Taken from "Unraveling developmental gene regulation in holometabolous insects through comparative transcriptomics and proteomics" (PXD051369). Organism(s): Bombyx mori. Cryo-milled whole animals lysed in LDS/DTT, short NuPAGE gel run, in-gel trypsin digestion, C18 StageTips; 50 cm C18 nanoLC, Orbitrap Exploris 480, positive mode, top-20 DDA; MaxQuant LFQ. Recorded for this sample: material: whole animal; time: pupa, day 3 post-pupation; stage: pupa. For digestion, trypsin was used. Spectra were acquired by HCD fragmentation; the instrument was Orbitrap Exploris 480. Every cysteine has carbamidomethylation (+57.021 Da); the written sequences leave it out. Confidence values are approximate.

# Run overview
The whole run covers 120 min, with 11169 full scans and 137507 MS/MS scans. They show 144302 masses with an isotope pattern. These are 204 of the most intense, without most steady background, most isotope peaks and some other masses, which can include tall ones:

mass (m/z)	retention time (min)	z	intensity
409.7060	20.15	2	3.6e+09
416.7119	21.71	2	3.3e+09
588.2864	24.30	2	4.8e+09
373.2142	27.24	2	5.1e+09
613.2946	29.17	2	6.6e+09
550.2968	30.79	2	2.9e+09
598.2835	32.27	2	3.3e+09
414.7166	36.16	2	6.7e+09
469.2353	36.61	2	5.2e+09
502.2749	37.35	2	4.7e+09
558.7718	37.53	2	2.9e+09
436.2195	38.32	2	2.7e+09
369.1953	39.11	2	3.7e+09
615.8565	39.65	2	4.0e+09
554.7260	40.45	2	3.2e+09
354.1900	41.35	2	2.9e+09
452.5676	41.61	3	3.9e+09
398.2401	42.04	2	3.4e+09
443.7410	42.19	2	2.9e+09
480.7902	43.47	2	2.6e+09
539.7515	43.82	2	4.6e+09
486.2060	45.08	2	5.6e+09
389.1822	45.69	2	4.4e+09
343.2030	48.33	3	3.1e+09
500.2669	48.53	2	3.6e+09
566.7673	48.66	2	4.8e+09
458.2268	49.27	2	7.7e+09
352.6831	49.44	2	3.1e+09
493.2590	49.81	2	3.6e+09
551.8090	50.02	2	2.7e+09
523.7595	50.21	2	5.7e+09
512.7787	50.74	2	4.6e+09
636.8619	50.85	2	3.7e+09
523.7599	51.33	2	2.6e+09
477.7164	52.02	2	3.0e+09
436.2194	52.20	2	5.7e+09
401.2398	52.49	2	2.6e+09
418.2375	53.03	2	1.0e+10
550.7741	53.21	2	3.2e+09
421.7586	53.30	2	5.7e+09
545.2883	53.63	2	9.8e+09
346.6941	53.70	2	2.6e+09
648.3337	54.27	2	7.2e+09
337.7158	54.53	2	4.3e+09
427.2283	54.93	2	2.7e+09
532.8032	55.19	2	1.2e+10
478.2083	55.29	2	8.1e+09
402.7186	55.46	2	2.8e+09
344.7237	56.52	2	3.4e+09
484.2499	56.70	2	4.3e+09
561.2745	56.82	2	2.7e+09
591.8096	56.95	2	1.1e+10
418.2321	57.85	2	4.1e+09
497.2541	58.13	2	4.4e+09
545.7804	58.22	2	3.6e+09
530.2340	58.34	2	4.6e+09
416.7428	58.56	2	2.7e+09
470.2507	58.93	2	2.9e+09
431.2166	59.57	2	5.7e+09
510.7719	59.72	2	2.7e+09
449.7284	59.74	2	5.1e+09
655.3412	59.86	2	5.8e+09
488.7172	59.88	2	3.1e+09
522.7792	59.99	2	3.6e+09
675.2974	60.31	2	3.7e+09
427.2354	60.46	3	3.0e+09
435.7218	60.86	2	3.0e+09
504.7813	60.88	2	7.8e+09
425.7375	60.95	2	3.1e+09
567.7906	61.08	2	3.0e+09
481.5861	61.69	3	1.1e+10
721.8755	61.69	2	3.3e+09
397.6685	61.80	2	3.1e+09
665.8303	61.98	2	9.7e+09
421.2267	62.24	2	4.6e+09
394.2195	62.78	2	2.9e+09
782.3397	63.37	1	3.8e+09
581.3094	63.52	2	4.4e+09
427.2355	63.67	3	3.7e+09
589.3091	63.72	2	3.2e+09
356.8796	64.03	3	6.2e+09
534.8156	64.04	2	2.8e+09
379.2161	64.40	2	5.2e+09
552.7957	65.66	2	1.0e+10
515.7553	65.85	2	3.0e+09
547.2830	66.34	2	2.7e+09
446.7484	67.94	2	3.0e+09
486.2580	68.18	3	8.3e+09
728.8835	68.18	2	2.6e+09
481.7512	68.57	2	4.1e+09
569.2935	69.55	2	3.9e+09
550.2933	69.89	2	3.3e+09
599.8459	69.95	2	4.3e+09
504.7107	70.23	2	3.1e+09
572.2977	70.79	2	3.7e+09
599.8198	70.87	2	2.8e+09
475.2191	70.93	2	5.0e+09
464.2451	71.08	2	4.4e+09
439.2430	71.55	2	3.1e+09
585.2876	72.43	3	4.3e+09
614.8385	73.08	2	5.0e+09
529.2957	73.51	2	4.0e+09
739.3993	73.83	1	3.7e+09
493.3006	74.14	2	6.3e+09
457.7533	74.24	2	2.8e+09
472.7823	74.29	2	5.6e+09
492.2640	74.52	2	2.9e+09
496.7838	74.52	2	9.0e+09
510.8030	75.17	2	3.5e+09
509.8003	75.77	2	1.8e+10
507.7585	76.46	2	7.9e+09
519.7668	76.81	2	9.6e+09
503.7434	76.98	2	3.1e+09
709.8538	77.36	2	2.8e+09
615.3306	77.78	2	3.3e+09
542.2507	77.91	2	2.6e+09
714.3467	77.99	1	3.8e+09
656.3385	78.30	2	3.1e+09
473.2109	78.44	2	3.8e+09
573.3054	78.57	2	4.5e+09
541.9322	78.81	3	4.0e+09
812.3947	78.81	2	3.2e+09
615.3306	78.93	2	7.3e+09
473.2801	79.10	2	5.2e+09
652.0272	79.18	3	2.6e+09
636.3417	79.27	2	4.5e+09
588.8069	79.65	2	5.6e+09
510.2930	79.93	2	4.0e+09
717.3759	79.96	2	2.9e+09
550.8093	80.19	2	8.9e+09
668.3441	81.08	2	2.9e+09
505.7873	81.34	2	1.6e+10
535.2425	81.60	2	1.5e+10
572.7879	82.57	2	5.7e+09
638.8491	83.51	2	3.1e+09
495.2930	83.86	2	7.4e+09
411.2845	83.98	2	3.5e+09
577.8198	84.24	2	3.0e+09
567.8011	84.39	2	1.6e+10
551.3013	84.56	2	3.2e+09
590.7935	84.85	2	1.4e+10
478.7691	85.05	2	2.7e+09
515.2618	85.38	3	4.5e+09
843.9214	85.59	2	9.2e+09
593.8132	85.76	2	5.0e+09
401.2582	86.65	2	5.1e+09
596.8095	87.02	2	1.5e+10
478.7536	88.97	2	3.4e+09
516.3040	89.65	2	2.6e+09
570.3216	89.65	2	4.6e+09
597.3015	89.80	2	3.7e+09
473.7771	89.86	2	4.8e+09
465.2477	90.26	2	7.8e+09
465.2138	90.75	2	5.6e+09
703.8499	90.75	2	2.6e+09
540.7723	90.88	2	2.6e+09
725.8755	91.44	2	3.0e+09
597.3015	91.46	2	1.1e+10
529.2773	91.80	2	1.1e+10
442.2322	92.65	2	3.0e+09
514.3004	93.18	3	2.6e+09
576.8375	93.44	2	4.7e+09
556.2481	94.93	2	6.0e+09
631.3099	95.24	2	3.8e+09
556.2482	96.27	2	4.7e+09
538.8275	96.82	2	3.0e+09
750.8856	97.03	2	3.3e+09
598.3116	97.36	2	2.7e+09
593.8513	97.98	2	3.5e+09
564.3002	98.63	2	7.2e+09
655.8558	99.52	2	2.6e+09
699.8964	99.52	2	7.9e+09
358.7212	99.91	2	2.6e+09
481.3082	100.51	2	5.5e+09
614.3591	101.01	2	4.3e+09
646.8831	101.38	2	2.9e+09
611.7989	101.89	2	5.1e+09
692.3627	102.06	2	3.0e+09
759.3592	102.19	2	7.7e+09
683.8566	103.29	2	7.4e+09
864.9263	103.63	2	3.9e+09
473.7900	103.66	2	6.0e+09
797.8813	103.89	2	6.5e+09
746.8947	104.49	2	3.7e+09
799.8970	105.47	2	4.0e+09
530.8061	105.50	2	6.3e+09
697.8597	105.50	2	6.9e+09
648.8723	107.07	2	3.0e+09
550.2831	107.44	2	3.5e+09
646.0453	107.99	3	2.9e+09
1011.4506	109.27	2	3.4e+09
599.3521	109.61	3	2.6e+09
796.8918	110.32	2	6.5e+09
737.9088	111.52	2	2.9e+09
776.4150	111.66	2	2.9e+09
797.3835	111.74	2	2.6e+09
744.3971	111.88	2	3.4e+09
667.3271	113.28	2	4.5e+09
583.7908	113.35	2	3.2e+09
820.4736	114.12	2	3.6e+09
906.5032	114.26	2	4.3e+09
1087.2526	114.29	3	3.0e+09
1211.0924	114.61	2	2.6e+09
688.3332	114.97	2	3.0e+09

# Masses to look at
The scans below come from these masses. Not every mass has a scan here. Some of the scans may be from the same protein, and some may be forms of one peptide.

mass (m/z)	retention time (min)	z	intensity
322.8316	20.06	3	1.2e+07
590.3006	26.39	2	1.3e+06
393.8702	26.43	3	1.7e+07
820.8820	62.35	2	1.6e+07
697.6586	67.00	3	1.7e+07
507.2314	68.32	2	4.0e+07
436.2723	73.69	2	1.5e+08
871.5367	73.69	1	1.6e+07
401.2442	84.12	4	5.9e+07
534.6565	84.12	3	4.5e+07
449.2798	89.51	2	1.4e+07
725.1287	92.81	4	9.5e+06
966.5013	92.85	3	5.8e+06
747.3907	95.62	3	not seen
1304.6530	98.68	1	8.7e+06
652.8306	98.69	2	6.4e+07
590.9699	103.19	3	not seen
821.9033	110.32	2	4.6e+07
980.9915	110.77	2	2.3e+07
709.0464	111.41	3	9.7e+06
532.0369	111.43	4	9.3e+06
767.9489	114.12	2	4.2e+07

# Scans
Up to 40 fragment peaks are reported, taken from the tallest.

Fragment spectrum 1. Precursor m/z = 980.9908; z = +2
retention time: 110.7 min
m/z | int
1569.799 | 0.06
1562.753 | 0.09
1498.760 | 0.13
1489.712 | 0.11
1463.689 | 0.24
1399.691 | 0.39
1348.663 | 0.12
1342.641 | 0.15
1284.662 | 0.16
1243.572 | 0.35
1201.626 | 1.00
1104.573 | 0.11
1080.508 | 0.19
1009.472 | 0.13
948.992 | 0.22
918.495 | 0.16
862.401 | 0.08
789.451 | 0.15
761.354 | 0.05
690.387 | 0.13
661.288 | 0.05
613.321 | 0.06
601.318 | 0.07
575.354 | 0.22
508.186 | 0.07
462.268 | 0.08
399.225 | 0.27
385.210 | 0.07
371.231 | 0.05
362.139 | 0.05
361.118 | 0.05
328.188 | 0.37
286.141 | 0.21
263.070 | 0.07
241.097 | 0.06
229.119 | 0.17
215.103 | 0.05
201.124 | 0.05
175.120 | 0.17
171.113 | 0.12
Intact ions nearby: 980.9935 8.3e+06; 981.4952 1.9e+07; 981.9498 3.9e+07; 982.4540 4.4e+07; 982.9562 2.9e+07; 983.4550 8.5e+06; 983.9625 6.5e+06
Shortlist:
1) LDVAVDM[Oxidation]PWEVDLSSLR: 0.99
Source protein: Ubiquitin carboxyl-terminal hydrolase (A0A8R2AHL9)
Ions assigned:
y(10): 1201.626
y(12)-CH4SO: 1399.691
b(3): 328.188
b(4): 399.225
y(12): 1463.689
y(5): 575.354
precursor-CH4SO^2: 948.992
internal DVA: 286.141
y(1): 175.120
b(2): 229.119
y(11)-CH4SO: 1284.662
y(8): 918.495
y(7): 789.451
y(13)-CH4SO: 1498.760
y(6): 690.387
y(11): 1348.663
internal VA: 171.113
y(9): 1104.573
y(13): 1562.753
y(4): 462.268
internal DVAV: 385.210
y(10)^2: 601.318
internal DM[Oxidation]: 263.070
y(14)-CH4SO: 1569.799
b(6): 613.321
a(2): 201.124
internal DV: 215.103
internal VDM[Oxidation]: 362.139
a(4): 371.231

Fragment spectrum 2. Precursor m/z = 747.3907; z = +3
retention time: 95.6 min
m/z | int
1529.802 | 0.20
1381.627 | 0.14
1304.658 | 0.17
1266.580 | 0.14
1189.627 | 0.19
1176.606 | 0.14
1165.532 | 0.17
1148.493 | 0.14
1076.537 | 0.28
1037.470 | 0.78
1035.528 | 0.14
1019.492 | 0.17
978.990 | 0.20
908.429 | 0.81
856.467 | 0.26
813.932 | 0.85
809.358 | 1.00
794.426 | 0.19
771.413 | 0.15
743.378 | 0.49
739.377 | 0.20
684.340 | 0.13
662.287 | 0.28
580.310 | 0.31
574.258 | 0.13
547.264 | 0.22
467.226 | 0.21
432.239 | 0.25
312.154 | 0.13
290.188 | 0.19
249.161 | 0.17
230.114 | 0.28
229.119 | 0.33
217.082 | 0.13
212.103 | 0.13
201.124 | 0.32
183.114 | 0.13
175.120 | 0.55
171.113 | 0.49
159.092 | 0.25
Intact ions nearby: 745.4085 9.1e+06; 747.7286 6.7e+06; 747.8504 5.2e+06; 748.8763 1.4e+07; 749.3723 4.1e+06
Shortlist:
1) VALSENPPKDLGYLYLYER: 0.99
Source protein: Ubiquitin carboxyl-terminal hydrolase (A0A8R2AHL9)
Ions assigned:
y(13)^2: 813.932
y(1): 175.120
y(5): 743.378
b(2): 171.113
y(4): 580.310
y(8): 1076.537
y(3): 467.226
y(12): 1529.802
y(16)^2: 978.990
y(9): 1189.627
y(10): 1304.658
y(17)^2: 1035.528

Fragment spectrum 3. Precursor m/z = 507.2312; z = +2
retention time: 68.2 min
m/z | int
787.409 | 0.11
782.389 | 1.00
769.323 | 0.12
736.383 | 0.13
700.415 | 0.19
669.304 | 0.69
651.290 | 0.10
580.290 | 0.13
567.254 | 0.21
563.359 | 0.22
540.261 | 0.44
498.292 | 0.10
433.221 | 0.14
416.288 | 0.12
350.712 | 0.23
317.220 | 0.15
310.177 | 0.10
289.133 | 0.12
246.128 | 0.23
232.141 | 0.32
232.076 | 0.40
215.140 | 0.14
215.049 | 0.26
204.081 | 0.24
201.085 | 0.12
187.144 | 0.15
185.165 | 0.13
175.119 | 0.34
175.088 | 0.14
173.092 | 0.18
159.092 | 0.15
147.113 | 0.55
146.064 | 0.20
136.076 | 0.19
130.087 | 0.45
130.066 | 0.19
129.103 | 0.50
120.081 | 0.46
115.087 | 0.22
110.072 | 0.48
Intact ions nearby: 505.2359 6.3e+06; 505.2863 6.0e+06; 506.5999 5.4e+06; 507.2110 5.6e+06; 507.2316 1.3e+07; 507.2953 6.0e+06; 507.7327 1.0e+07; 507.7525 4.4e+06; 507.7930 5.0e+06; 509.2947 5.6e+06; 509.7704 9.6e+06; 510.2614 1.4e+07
Shortlist:
1) ACLESFMR: 0.99
Source protein: Ubiquitin carboxyl-terminal hydrolase (A0A8R2AHL9)
Ions assigned:
y(6): 782.389
y(5): 669.304
Imm-F: 120.081
y(4): 540.261
b(2): 232.076
y(1): 175.119
a(2): 204.081
y(2)-NH3: 289.133
y(5)-H2O: 651.290

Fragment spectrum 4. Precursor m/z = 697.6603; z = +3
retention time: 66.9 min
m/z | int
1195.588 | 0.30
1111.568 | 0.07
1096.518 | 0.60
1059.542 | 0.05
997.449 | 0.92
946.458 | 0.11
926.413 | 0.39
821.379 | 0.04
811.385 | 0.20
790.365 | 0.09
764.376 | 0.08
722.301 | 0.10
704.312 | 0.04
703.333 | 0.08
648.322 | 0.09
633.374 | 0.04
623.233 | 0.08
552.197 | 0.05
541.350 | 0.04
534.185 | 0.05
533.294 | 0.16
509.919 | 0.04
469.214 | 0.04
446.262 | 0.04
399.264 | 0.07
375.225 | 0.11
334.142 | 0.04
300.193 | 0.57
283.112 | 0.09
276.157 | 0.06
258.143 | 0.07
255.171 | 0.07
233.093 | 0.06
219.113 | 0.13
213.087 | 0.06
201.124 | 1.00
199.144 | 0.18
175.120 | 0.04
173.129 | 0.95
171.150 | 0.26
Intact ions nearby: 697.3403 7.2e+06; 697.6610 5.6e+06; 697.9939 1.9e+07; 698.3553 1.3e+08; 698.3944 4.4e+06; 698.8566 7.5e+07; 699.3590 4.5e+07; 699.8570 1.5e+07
Shortlist:
1) YSTPDPEGGQLGVSPHMYR: 0.90
Source protein: Ubiquitin carboxyl-terminal hydrolase (A0A8R2AHL9)
Ions assigned:
y(8): 946.458
y(6): 790.365
y(5): 703.333
y(14)^2: 764.376
b(2)-H2O: 233.093
y(9): 1059.542
y(1): 175.120
b(3)-H2O: 334.142
y(3): 469.214

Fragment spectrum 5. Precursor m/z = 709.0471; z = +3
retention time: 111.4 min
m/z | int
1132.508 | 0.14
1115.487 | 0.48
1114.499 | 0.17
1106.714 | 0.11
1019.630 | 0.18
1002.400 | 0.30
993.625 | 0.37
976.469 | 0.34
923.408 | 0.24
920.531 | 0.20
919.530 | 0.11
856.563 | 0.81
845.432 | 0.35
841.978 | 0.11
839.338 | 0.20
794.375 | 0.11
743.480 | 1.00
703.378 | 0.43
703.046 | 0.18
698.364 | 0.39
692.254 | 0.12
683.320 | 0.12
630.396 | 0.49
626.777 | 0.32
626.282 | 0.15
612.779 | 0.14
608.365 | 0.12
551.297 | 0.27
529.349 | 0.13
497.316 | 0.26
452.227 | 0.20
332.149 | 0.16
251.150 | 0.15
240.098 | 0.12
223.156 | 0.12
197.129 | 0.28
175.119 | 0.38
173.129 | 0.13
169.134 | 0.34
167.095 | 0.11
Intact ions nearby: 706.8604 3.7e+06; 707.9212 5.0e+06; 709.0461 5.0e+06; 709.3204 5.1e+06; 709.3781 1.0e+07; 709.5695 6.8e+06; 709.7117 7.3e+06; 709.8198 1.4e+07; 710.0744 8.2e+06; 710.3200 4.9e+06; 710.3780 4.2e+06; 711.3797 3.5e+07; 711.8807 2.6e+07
Shortlist:
1) QQDAHEFYLHLLTLLQR: 0.99
Source protein: Ubiquitin carboxyl-terminal hydrolase (A0A8R2AHL9)
Ions assigned:
y(6): 743.480
y(7): 856.563
y(5): 630.396
b(9)-NH3: 1115.487
precursor-NH3^3: 703.378
y(1): 175.119
y(8): 993.625
b(10)-NH3^2: 626.777
b(8)-NH3: 1002.400
y(8)^2: 497.316
b(7)-NH3: 839.338
precursor-H2O^3: 703.046
b(9)-H2O: 1114.499
internal LH: 251.150
b(10)-H2O^2: 626.282
b(9): 1132.508
y(4): 529.349
b(11)-NH3^2: 683.320
internal LH-CO: 223.156
b(2)-NH3: 240.098
y(13)^2: 841.978
y(9): 1106.714

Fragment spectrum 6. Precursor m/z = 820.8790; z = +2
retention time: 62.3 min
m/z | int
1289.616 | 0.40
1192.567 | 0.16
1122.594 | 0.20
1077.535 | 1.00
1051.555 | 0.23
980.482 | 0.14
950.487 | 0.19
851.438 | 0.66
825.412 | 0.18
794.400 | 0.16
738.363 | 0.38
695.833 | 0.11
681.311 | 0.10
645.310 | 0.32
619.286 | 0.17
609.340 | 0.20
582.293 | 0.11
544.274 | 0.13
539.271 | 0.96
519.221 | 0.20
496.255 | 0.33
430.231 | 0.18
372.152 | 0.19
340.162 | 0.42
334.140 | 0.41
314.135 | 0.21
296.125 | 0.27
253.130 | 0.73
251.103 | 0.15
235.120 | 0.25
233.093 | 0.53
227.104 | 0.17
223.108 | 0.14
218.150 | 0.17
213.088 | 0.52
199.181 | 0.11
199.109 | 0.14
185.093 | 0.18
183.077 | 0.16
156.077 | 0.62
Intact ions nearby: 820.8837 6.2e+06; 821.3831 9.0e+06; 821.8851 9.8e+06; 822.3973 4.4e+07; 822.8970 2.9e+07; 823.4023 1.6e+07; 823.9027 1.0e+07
Shortlist:
1) YSTPDPEGGQLGVSPH: 0.99
Source protein: Ubiquitin carboxyl-terminal hydrolase (A0A8R2AHL9)
Ions assigned:
y(11): 1077.535
y(11)^2: 539.271
y(2): 253.130
y(9): 851.438
y(1): 156.077
b(2)-H2O: 233.093
internal PD: 213.088
y(3): 340.162
b(3)-H2O: 334.140
y(13): 1289.616
y(5): 496.255
y(13)^2: 645.310
internal TPD-H2O: 296.125
y(2)-H2O: 235.120
internal TPD: 314.135
y(6): 609.340
internal EGGQ: 372.152
internal SP: 185.093
internal PE: 227.104
y(12): 1192.567
b(2): 251.103
internal TP: 199.109
a(2): 223.108
y(10): 980.482
internal PEGGQL: 582.293
y(14)^2: 695.833

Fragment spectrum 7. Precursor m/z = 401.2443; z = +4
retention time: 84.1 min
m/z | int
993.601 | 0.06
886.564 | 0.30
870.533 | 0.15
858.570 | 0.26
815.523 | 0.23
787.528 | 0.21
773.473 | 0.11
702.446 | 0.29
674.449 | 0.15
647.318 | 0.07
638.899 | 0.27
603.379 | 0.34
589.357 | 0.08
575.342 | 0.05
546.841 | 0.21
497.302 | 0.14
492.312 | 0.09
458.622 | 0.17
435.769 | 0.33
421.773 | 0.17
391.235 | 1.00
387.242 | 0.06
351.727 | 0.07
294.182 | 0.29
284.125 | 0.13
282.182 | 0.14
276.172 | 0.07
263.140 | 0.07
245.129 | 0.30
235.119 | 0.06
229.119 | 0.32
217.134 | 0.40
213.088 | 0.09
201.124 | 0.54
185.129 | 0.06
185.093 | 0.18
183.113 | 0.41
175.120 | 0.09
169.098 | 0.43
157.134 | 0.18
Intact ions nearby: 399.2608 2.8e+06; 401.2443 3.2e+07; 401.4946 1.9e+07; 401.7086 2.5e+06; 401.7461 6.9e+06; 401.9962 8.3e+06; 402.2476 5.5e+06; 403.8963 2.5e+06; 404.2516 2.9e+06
Shortlist:
1) LDPALVVRPHIPFK: 0.99
Source protein: Ubiquitin carboxyl-terminal hydrolase (A0A8R2AHL9)
Ions assigned:
y(3): 391.235
a(2): 201.124
y(10)^2: 603.379
b(2): 229.119
y(2): 294.182
y(11)^2: 638.899
y(9)^2: 546.841
y(12)^3: 458.622
internal PAL: 282.182
y(8)^2: 497.302
internal DPA: 284.125
y(2)-H2O: 276.172
y(8): 993.601

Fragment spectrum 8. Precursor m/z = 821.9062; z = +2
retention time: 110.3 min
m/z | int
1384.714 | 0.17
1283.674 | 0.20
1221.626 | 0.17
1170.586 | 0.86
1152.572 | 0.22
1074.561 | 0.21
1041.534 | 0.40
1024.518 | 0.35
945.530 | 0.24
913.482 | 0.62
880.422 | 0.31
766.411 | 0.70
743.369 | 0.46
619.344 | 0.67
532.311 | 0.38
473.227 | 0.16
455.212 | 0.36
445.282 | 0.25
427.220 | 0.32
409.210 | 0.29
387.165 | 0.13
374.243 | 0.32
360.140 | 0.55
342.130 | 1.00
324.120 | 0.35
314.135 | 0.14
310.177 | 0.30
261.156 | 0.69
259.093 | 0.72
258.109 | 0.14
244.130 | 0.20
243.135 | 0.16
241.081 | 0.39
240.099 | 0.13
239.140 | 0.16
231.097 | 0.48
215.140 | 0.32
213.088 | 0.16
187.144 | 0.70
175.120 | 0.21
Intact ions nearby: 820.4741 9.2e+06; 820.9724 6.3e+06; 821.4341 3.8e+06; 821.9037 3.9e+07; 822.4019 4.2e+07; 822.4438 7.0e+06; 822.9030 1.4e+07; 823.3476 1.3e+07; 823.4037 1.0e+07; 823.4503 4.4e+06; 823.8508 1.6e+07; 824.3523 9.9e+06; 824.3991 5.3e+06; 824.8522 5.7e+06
Shortlist:
1) EETIEQFFSSALNK: 0.99
Source protein: Ubiquitin carboxyl-terminal hydrolase (A0A8R2AHL9)
Ions assigned:
b(3)-H2O: 342.130
y(10): 1170.586
b(2): 259.093
internal TI-CO: 187.144
y(7): 766.411
y(2): 261.156
y(6): 619.344
y(8): 913.482
b(3): 360.140
a(2): 231.097
y(9): 1041.534
b(2)-H2O: 241.081
y(5): 532.311
b(4)-H2O: 455.212
y(9)-NH3: 1024.518
internal TI: 215.140
y(3): 374.243
y(4): 445.282
y(10)-H2O: 1152.572
y(11): 1283.674
y(2)-NH3: 244.130
y(12): 1384.714
internal IE: 243.135
b(4): 473.227
internal EQ: 258.109
internal EQ-H2O: 240.099

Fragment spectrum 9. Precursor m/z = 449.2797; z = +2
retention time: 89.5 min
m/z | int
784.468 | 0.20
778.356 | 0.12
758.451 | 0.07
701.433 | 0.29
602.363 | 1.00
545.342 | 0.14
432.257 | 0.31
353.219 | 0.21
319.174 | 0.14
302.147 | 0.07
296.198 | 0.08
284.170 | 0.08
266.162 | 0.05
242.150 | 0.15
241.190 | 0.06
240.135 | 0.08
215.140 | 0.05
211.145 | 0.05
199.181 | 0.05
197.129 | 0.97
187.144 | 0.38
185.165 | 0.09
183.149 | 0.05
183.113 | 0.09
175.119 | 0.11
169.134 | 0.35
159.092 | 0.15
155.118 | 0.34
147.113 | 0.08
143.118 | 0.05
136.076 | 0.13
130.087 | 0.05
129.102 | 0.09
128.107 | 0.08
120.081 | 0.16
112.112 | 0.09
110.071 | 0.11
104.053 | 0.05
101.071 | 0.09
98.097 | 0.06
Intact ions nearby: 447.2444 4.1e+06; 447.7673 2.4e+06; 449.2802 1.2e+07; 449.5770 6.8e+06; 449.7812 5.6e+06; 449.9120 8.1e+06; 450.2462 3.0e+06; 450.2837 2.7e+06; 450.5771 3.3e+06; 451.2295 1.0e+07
Shortlist:
1) [Delta:H(2)C(2)]-LGVGLLSGR: 0.85
Source protein: Ubiquitin carboxyl-terminal hydrolase (A0A8R2AHL9)
Ions assigned:
y(6): 602.363
b(2): 197.129
a(2): 169.134
y(4): 432.257
y(7): 701.433
b(4): 353.219
y(3): 319.174
y(5): 545.342
y(1): 175.119
a(1): 112.112
b(3): 296.198
y(8): 758.451
y(3)-NH3: 302.147

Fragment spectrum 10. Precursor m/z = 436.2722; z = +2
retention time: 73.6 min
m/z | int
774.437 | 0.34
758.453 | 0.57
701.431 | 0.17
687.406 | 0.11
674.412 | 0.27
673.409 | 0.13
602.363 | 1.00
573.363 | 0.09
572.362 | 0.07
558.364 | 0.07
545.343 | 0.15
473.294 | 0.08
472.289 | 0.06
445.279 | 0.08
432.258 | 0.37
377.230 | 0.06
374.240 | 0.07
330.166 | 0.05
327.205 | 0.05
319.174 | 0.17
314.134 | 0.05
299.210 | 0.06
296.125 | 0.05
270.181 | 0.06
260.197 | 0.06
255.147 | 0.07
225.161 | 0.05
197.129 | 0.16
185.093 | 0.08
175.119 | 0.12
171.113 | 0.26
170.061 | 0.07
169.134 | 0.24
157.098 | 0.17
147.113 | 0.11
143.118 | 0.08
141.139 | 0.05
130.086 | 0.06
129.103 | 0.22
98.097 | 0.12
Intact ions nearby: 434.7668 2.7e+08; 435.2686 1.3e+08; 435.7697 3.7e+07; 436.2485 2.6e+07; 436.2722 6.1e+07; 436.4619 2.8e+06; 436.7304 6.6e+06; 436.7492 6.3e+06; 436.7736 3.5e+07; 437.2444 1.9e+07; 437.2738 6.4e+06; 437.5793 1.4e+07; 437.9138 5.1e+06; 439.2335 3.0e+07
Compared with scan 9, this peptide measures about 26.01 Da lighter. Recurring here: that scan's y(1), y(3), y(4), y(5), y(6), y(7) and y(8). Shifted by that mass: that scan's b(2) to 171.113, b(3) to 270.181, b(4) to 327.205.
Shortlist:
1) LGVGLLSGR: 0.99
Source protein: Ubiquitin carboxyl-terminal hydrolase (A0A8R2AHL9)
Ions assigned:
y(6): 602.363
y(8): 758.453
y(4): 432.258
b(2): 171.113
internal GV-CO: 129.103
y(3): 319.174
internal GV: 157.098
y(7): 701.431
y(5): 545.343
y(1): 175.119
a(2): 143.118
b(3): 270.181
a(4): 299.210
b(4): 327.205

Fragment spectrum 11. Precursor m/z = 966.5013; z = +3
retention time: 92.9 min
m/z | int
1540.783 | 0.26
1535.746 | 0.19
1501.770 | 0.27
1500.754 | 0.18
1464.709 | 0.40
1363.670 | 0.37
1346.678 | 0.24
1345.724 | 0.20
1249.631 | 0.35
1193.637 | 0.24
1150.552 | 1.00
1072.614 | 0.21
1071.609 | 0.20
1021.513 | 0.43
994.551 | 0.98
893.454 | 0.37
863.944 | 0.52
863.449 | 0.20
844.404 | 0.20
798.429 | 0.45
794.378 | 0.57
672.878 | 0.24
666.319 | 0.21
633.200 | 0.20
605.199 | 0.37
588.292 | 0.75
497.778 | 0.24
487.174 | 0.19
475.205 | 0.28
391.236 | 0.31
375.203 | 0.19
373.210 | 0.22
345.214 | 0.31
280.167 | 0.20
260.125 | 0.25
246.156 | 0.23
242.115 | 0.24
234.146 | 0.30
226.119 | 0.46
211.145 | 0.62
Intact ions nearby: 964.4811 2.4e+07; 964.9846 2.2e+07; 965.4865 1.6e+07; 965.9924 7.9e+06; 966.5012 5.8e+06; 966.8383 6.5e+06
Shortlist:
1) AEHHLPLPVPLSAATNVEQVQQYEAR: 0.99
Source protein: Ubiquitin carboxyl-terminal hydrolase (A0A8R2AHL9)
Ions assigned:
y(9): 1150.552
b(9): 994.551
b(5): 588.292
internal LP: 211.145
y(6): 794.378
b(7): 798.429
y(8): 1021.513
y(12): 1464.709
y(11): 1363.670
y(7): 893.454
y(10): 1249.631
b(4): 475.205
b(9)^2: 497.778
b(13)-H2O^2: 672.878
y(2): 246.156
y(5): 666.319
y(3): 375.203
y(13): 1535.746

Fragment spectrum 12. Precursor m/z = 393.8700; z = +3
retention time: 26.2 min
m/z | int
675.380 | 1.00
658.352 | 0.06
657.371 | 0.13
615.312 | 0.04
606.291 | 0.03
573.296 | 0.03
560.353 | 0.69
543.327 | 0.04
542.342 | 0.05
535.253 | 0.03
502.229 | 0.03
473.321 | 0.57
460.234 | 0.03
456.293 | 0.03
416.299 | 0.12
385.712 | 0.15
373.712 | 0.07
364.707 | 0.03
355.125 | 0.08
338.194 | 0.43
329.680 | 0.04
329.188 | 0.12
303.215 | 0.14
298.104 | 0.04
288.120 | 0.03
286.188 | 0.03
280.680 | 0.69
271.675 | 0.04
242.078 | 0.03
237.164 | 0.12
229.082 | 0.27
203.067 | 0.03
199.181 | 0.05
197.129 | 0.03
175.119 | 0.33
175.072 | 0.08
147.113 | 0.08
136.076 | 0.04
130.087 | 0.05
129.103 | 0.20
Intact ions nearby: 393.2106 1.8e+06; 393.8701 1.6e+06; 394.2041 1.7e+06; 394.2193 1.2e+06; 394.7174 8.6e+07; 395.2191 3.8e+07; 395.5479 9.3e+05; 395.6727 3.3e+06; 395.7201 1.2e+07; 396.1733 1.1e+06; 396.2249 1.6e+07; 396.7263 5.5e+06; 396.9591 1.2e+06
Shortlist:
1) HKPNPADCLK: 0.90
Source protein: Ubiquitin carboxyl-terminal hydrolase (A0A8R2AHL9)
Ions assigned:
y(1)-H2O: 129.103
y(1): 147.113
y(1)-NH3: 130.087
y(4): 535.253
y(5): 606.291
b(4)-NH3: 460.234

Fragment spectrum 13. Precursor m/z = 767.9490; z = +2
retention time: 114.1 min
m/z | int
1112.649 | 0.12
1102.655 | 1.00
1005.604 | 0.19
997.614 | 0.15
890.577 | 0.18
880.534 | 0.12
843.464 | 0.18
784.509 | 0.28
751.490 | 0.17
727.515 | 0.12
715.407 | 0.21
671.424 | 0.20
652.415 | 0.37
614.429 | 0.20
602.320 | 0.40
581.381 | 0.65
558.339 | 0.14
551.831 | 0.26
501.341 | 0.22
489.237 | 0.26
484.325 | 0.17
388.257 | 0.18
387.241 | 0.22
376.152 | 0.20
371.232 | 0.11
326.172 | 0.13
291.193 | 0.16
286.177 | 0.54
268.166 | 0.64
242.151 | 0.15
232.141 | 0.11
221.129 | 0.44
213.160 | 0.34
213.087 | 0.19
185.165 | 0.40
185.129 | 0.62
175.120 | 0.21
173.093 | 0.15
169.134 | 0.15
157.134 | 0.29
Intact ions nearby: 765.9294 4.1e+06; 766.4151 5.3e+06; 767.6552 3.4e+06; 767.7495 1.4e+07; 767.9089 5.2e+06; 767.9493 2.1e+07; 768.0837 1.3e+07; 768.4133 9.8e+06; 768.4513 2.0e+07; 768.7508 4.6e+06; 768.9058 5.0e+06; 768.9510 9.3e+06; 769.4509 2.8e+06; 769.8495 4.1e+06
Shortlist:
1) LATFPDYLLIQLK: 0.99
Source protein: Ubiquitin carboxyl-terminal hydrolase (A0A8R2AHL9)
Ions assigned:
y(9): 1102.655
b(3)-H2O: 268.166
b(2): 185.129
b(3): 286.177
internal PDYLL: 602.320
a(2): 157.134
y(9)^2: 551.831
internal PDYL: 489.237
y(4): 501.341
internal PDYLLI: 715.407
y(5): 614.429
internal PDY: 376.152
y(8): 1005.604
internal PD: 213.087
y(7): 890.577
y(3): 388.257
internal IQ: 242.151
internal AT: 173.093
y(6): 727.515
y(3)-NH3: 371.232

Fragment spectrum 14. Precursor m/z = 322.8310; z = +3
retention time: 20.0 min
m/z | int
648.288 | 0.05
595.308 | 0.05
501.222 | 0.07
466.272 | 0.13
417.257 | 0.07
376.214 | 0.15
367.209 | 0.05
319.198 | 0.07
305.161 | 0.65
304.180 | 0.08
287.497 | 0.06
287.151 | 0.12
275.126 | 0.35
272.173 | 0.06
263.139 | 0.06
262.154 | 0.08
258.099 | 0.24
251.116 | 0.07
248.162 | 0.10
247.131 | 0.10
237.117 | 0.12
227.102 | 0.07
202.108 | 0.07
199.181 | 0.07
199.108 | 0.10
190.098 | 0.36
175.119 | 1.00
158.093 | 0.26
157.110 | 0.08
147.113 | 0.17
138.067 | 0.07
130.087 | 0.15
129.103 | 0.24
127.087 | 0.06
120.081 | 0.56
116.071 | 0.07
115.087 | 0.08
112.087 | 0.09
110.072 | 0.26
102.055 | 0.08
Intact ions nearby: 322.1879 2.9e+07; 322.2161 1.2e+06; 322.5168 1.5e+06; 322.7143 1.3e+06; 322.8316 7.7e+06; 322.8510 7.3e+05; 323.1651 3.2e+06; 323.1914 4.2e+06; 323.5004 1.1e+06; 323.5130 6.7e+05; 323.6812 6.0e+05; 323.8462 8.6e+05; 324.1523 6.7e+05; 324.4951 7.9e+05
Shortlist:
1) HHPEFATK: 0.99
Source protein: Ubiquitin carboxyl-terminal hydrolase (A0A8R2AHL9)
Ions assigned:
Imm-F: 120.081
b(2): 275.126
Imm-H: 110.072
y(1)-H2O: 129.103
y(1): 147.113
y(1)-NH3: 130.087
y(4): 466.272
y(2): 248.162
y(5)^3: 199.108
a(2): 247.131
Imm-E: 102.055
b(4): 501.222
y(2)-NH3^2: 116.071
y(3): 319.198
b(2)^2: 138.067
b(4)^2: 251.116
y(5): 595.308
b(5): 648.288

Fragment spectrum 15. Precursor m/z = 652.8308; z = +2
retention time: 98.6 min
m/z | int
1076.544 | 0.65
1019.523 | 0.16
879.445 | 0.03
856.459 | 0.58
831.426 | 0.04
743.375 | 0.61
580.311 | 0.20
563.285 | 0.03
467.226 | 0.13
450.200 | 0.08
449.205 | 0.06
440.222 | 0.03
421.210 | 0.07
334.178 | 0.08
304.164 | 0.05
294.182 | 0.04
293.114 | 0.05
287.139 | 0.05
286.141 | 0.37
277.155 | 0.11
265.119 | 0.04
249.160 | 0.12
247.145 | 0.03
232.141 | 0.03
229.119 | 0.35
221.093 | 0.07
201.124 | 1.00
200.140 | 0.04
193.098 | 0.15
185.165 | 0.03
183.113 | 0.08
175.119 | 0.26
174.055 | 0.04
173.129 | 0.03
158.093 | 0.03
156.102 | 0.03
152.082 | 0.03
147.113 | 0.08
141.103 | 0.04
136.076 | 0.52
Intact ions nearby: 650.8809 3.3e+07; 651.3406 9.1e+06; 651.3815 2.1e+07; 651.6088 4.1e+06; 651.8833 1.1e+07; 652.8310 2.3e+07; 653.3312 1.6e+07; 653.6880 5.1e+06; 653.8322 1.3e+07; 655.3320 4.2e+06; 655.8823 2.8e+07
Relative to scan 2, this peptide measures about 935.50 Da lighter. Recurring here: that scan's y(1), y(3), y(4), y(5) and y(8).
Shortlist:
1) DLGYLYLYER: 0.99
Source protein: Ubiquitin carboxyl-terminal hydrolase (A0A8R2AHL9)
Ions assigned:
a(2): 201.124
y(8): 1076.544
y(5): 743.375
y(6): 856.459
Imm-Y: 136.076
b(3): 286.141
b(2): 229.119
y(1): 175.119
y(4): 580.311
y(7): 1019.523
internal GY-CO: 193.098
y(3): 467.226
internal YL-CO: 249.160
internal YL: 277.155
internal LGY: 334.178
y(3)-NH3: 450.200
a(4): 421.210
internal GY: 221.093
b(4): 449.205
y(2)-NH3: 287.139
internal YE: 293.114
y(2): 304.164
internal YE-CO: 265.119
y(4)-NH3: 563.285
y(1)-NH3: 158.093
internal YLY: 440.222

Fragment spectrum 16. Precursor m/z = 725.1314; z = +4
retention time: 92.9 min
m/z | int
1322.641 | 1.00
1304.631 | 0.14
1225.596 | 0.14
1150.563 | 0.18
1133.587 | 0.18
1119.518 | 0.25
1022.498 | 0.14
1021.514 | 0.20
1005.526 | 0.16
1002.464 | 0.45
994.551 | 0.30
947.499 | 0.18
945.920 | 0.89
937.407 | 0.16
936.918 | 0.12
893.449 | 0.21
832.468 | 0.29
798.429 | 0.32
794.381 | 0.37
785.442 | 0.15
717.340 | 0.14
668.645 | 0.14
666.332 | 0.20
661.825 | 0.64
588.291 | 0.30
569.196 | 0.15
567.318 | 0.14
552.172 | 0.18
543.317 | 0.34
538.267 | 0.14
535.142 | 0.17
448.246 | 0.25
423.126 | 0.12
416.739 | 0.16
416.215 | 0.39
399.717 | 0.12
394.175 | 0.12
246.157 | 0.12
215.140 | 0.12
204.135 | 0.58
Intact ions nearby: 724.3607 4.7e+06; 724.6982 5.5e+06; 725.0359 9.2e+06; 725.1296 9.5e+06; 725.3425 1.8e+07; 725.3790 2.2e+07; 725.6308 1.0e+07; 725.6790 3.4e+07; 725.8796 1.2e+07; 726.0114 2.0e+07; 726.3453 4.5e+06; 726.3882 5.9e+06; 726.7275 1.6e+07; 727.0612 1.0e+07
Same neutral mass as scan 11, at another charge and at about the same time. Shared peaks include that scan's b(7), b(9), y(2), y(5), y(6), y(7), y(8) and y(9).
Shortlist:
1) AEHHLPLPVPLSAATNVEQVQQYEAR: 0.90
Source protein: Ubiquitin carboxyl-terminal hydrolase (A0A8R2AHL9)
Ions assigned:
y(6): 794.381
b(7): 798.429
b(9): 994.551
b(5): 588.291
b(8)^2: 448.246
y(7): 893.449
y(8): 1021.514
y(5): 666.332
y(9): 1150.563
y(4): 538.267
y(2): 246.157
b(7)^2: 399.717

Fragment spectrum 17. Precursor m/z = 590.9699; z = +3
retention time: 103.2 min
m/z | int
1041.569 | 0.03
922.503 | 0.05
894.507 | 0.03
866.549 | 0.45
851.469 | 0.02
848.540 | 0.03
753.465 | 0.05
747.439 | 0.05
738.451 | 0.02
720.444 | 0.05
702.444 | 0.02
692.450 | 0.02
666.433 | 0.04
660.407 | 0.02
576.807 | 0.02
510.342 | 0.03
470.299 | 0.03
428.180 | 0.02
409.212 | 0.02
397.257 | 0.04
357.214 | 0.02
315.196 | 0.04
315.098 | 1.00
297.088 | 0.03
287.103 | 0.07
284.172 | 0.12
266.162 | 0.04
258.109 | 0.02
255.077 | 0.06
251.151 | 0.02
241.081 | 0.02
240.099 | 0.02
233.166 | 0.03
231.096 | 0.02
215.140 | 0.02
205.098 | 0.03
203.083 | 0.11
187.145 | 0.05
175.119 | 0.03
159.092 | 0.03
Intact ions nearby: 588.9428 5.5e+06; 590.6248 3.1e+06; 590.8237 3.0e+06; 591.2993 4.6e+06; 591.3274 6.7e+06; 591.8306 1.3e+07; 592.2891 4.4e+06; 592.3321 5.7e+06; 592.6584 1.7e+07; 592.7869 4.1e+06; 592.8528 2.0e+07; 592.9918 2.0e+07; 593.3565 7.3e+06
Against scan 8, this peptide measures about 128.09 Da heavier. Shifted by that mass: that scan's y(5) to 660.407 (y(6) here), y(6) to 747.439 (y(7) here), y(7) to 894.507 (y(8) here), y(8) to 1041.569 (y(9) here).
Shortlist:
1) EETIEQFFSSALNKK: 0.90
Source protein: Ubiquitin carboxyl-terminal hydrolase (A0A8R2AHL9)
Ions assigned:
y(7): 747.439
y(8): 894.507
y(9): 1041.569
a(2): 231.096
b(2)-H2O: 241.081
y(6): 660.407
y(10)-NH3^2: 576.807

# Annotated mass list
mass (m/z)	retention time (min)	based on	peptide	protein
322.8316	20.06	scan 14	HHPEFATK	Ubiquitin carboxyl-terminal hydrolase (A0A8R2AHL9)
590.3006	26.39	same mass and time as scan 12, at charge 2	HKPNPADCLK	Ubiquitin carboxyl-terminal hydrolase (A0A8R2AHL9)
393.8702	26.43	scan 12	HKPNPADCLK	Ubiquitin carboxyl-terminal hydrolase (A0A8R2AHL9)
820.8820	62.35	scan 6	YSTPDPEGGQLGVSPH	Ubiquitin carboxyl-terminal hydrolase (A0A8R2AHL9)
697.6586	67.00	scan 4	YSTPDPEGGQLGVSPHMYR	Ubiquitin carboxyl-terminal hydrolase (A0A8R2AHL9)
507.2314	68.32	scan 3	ACLESFMR	Ubiquitin carboxyl-terminal hydrolase (A0A8R2AHL9)
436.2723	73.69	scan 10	LGVGLLSGR	Ubiquitin carboxyl-terminal hydrolase (A0A8R2AHL9)
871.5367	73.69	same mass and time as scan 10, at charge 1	LGVGLLSGR	Ubiquitin carboxyl-terminal hydrolase (A0A8R2AHL9)
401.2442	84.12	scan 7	LDPALVVRPHIPFK	Ubiquitin carboxyl-terminal hydrolase (A0A8R2AHL9)
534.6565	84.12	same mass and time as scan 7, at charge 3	LDPALVVRPHIPFK	Ubiquitin carboxyl-terminal hydrolase (A0A8R2AHL9)
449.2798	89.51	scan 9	[Delta:H(2)C(2)]-LGVGLLSGR	Ubiquitin carboxyl-terminal hydrolase (A0A8R2AHL9)
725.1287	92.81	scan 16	AEHHLPLPVPLSAATNVEQVQQYEAR	Ubiquitin carboxyl-terminal hydrolase (A0A8R2AHL9)
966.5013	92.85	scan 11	AEHHLPLPVPLSAATNVEQVQQYEAR	Ubiquitin carboxyl-terminal hydrolase (A0A8R2AHL9)
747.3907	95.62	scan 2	VALSENPPKDLGYLYLYER	Ubiquitin carboxyl-terminal hydrolase (A0A8R2AHL9)
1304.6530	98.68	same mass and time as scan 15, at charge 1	DLGYLYLYER	Ubiquitin carboxyl-terminal hydrolase (A0A8R2AHL9)
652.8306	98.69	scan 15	DLGYLYLYER	Ubiquitin carboxyl-terminal hydrolase (A0A8R2AHL9)
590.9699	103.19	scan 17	EETIEQFFSSALNKK	Ubiquitin carboxyl-terminal hydrolase (A0A8R2AHL9)
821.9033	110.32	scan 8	EETIEQFFSSALNK	Ubiquitin carboxyl-terminal hydrolase (A0A8R2AHL9)
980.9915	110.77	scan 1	LDVAVDM[Oxidation]PWEVDLSSLR	Ubiquitin carboxyl-terminal hydrolase (A0A8R2AHL9)
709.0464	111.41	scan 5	QQDAHEFYLHLLTLLQR	Ubiquitin carboxyl-terminal hydrolase (A0A8R2AHL9)
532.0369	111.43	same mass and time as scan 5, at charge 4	QQDAHEFYLHLLTLLQR	Ubiquitin carboxyl-terminal hydrolase (A0A8R2AHL9)
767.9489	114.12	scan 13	LATFPDYLLIQLK	Ubiquitin carboxyl-terminal hydrolase (A0A8R2AHL9)

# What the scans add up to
- Scans 1, 2, 3, 4, 5, 6, 7, 8, 9, 10, 11, 12, 13, 14, 15, 16 and 17: 15 peptides of Ubiquitin carboxyl-terminal hydrolase (A0A8R2AHL9). These scans cover residues 378-405, 411-418, 420-436, 440-449, 470-495, 506-542, 551-563, 576-592 and 782-800 of its 801 residues.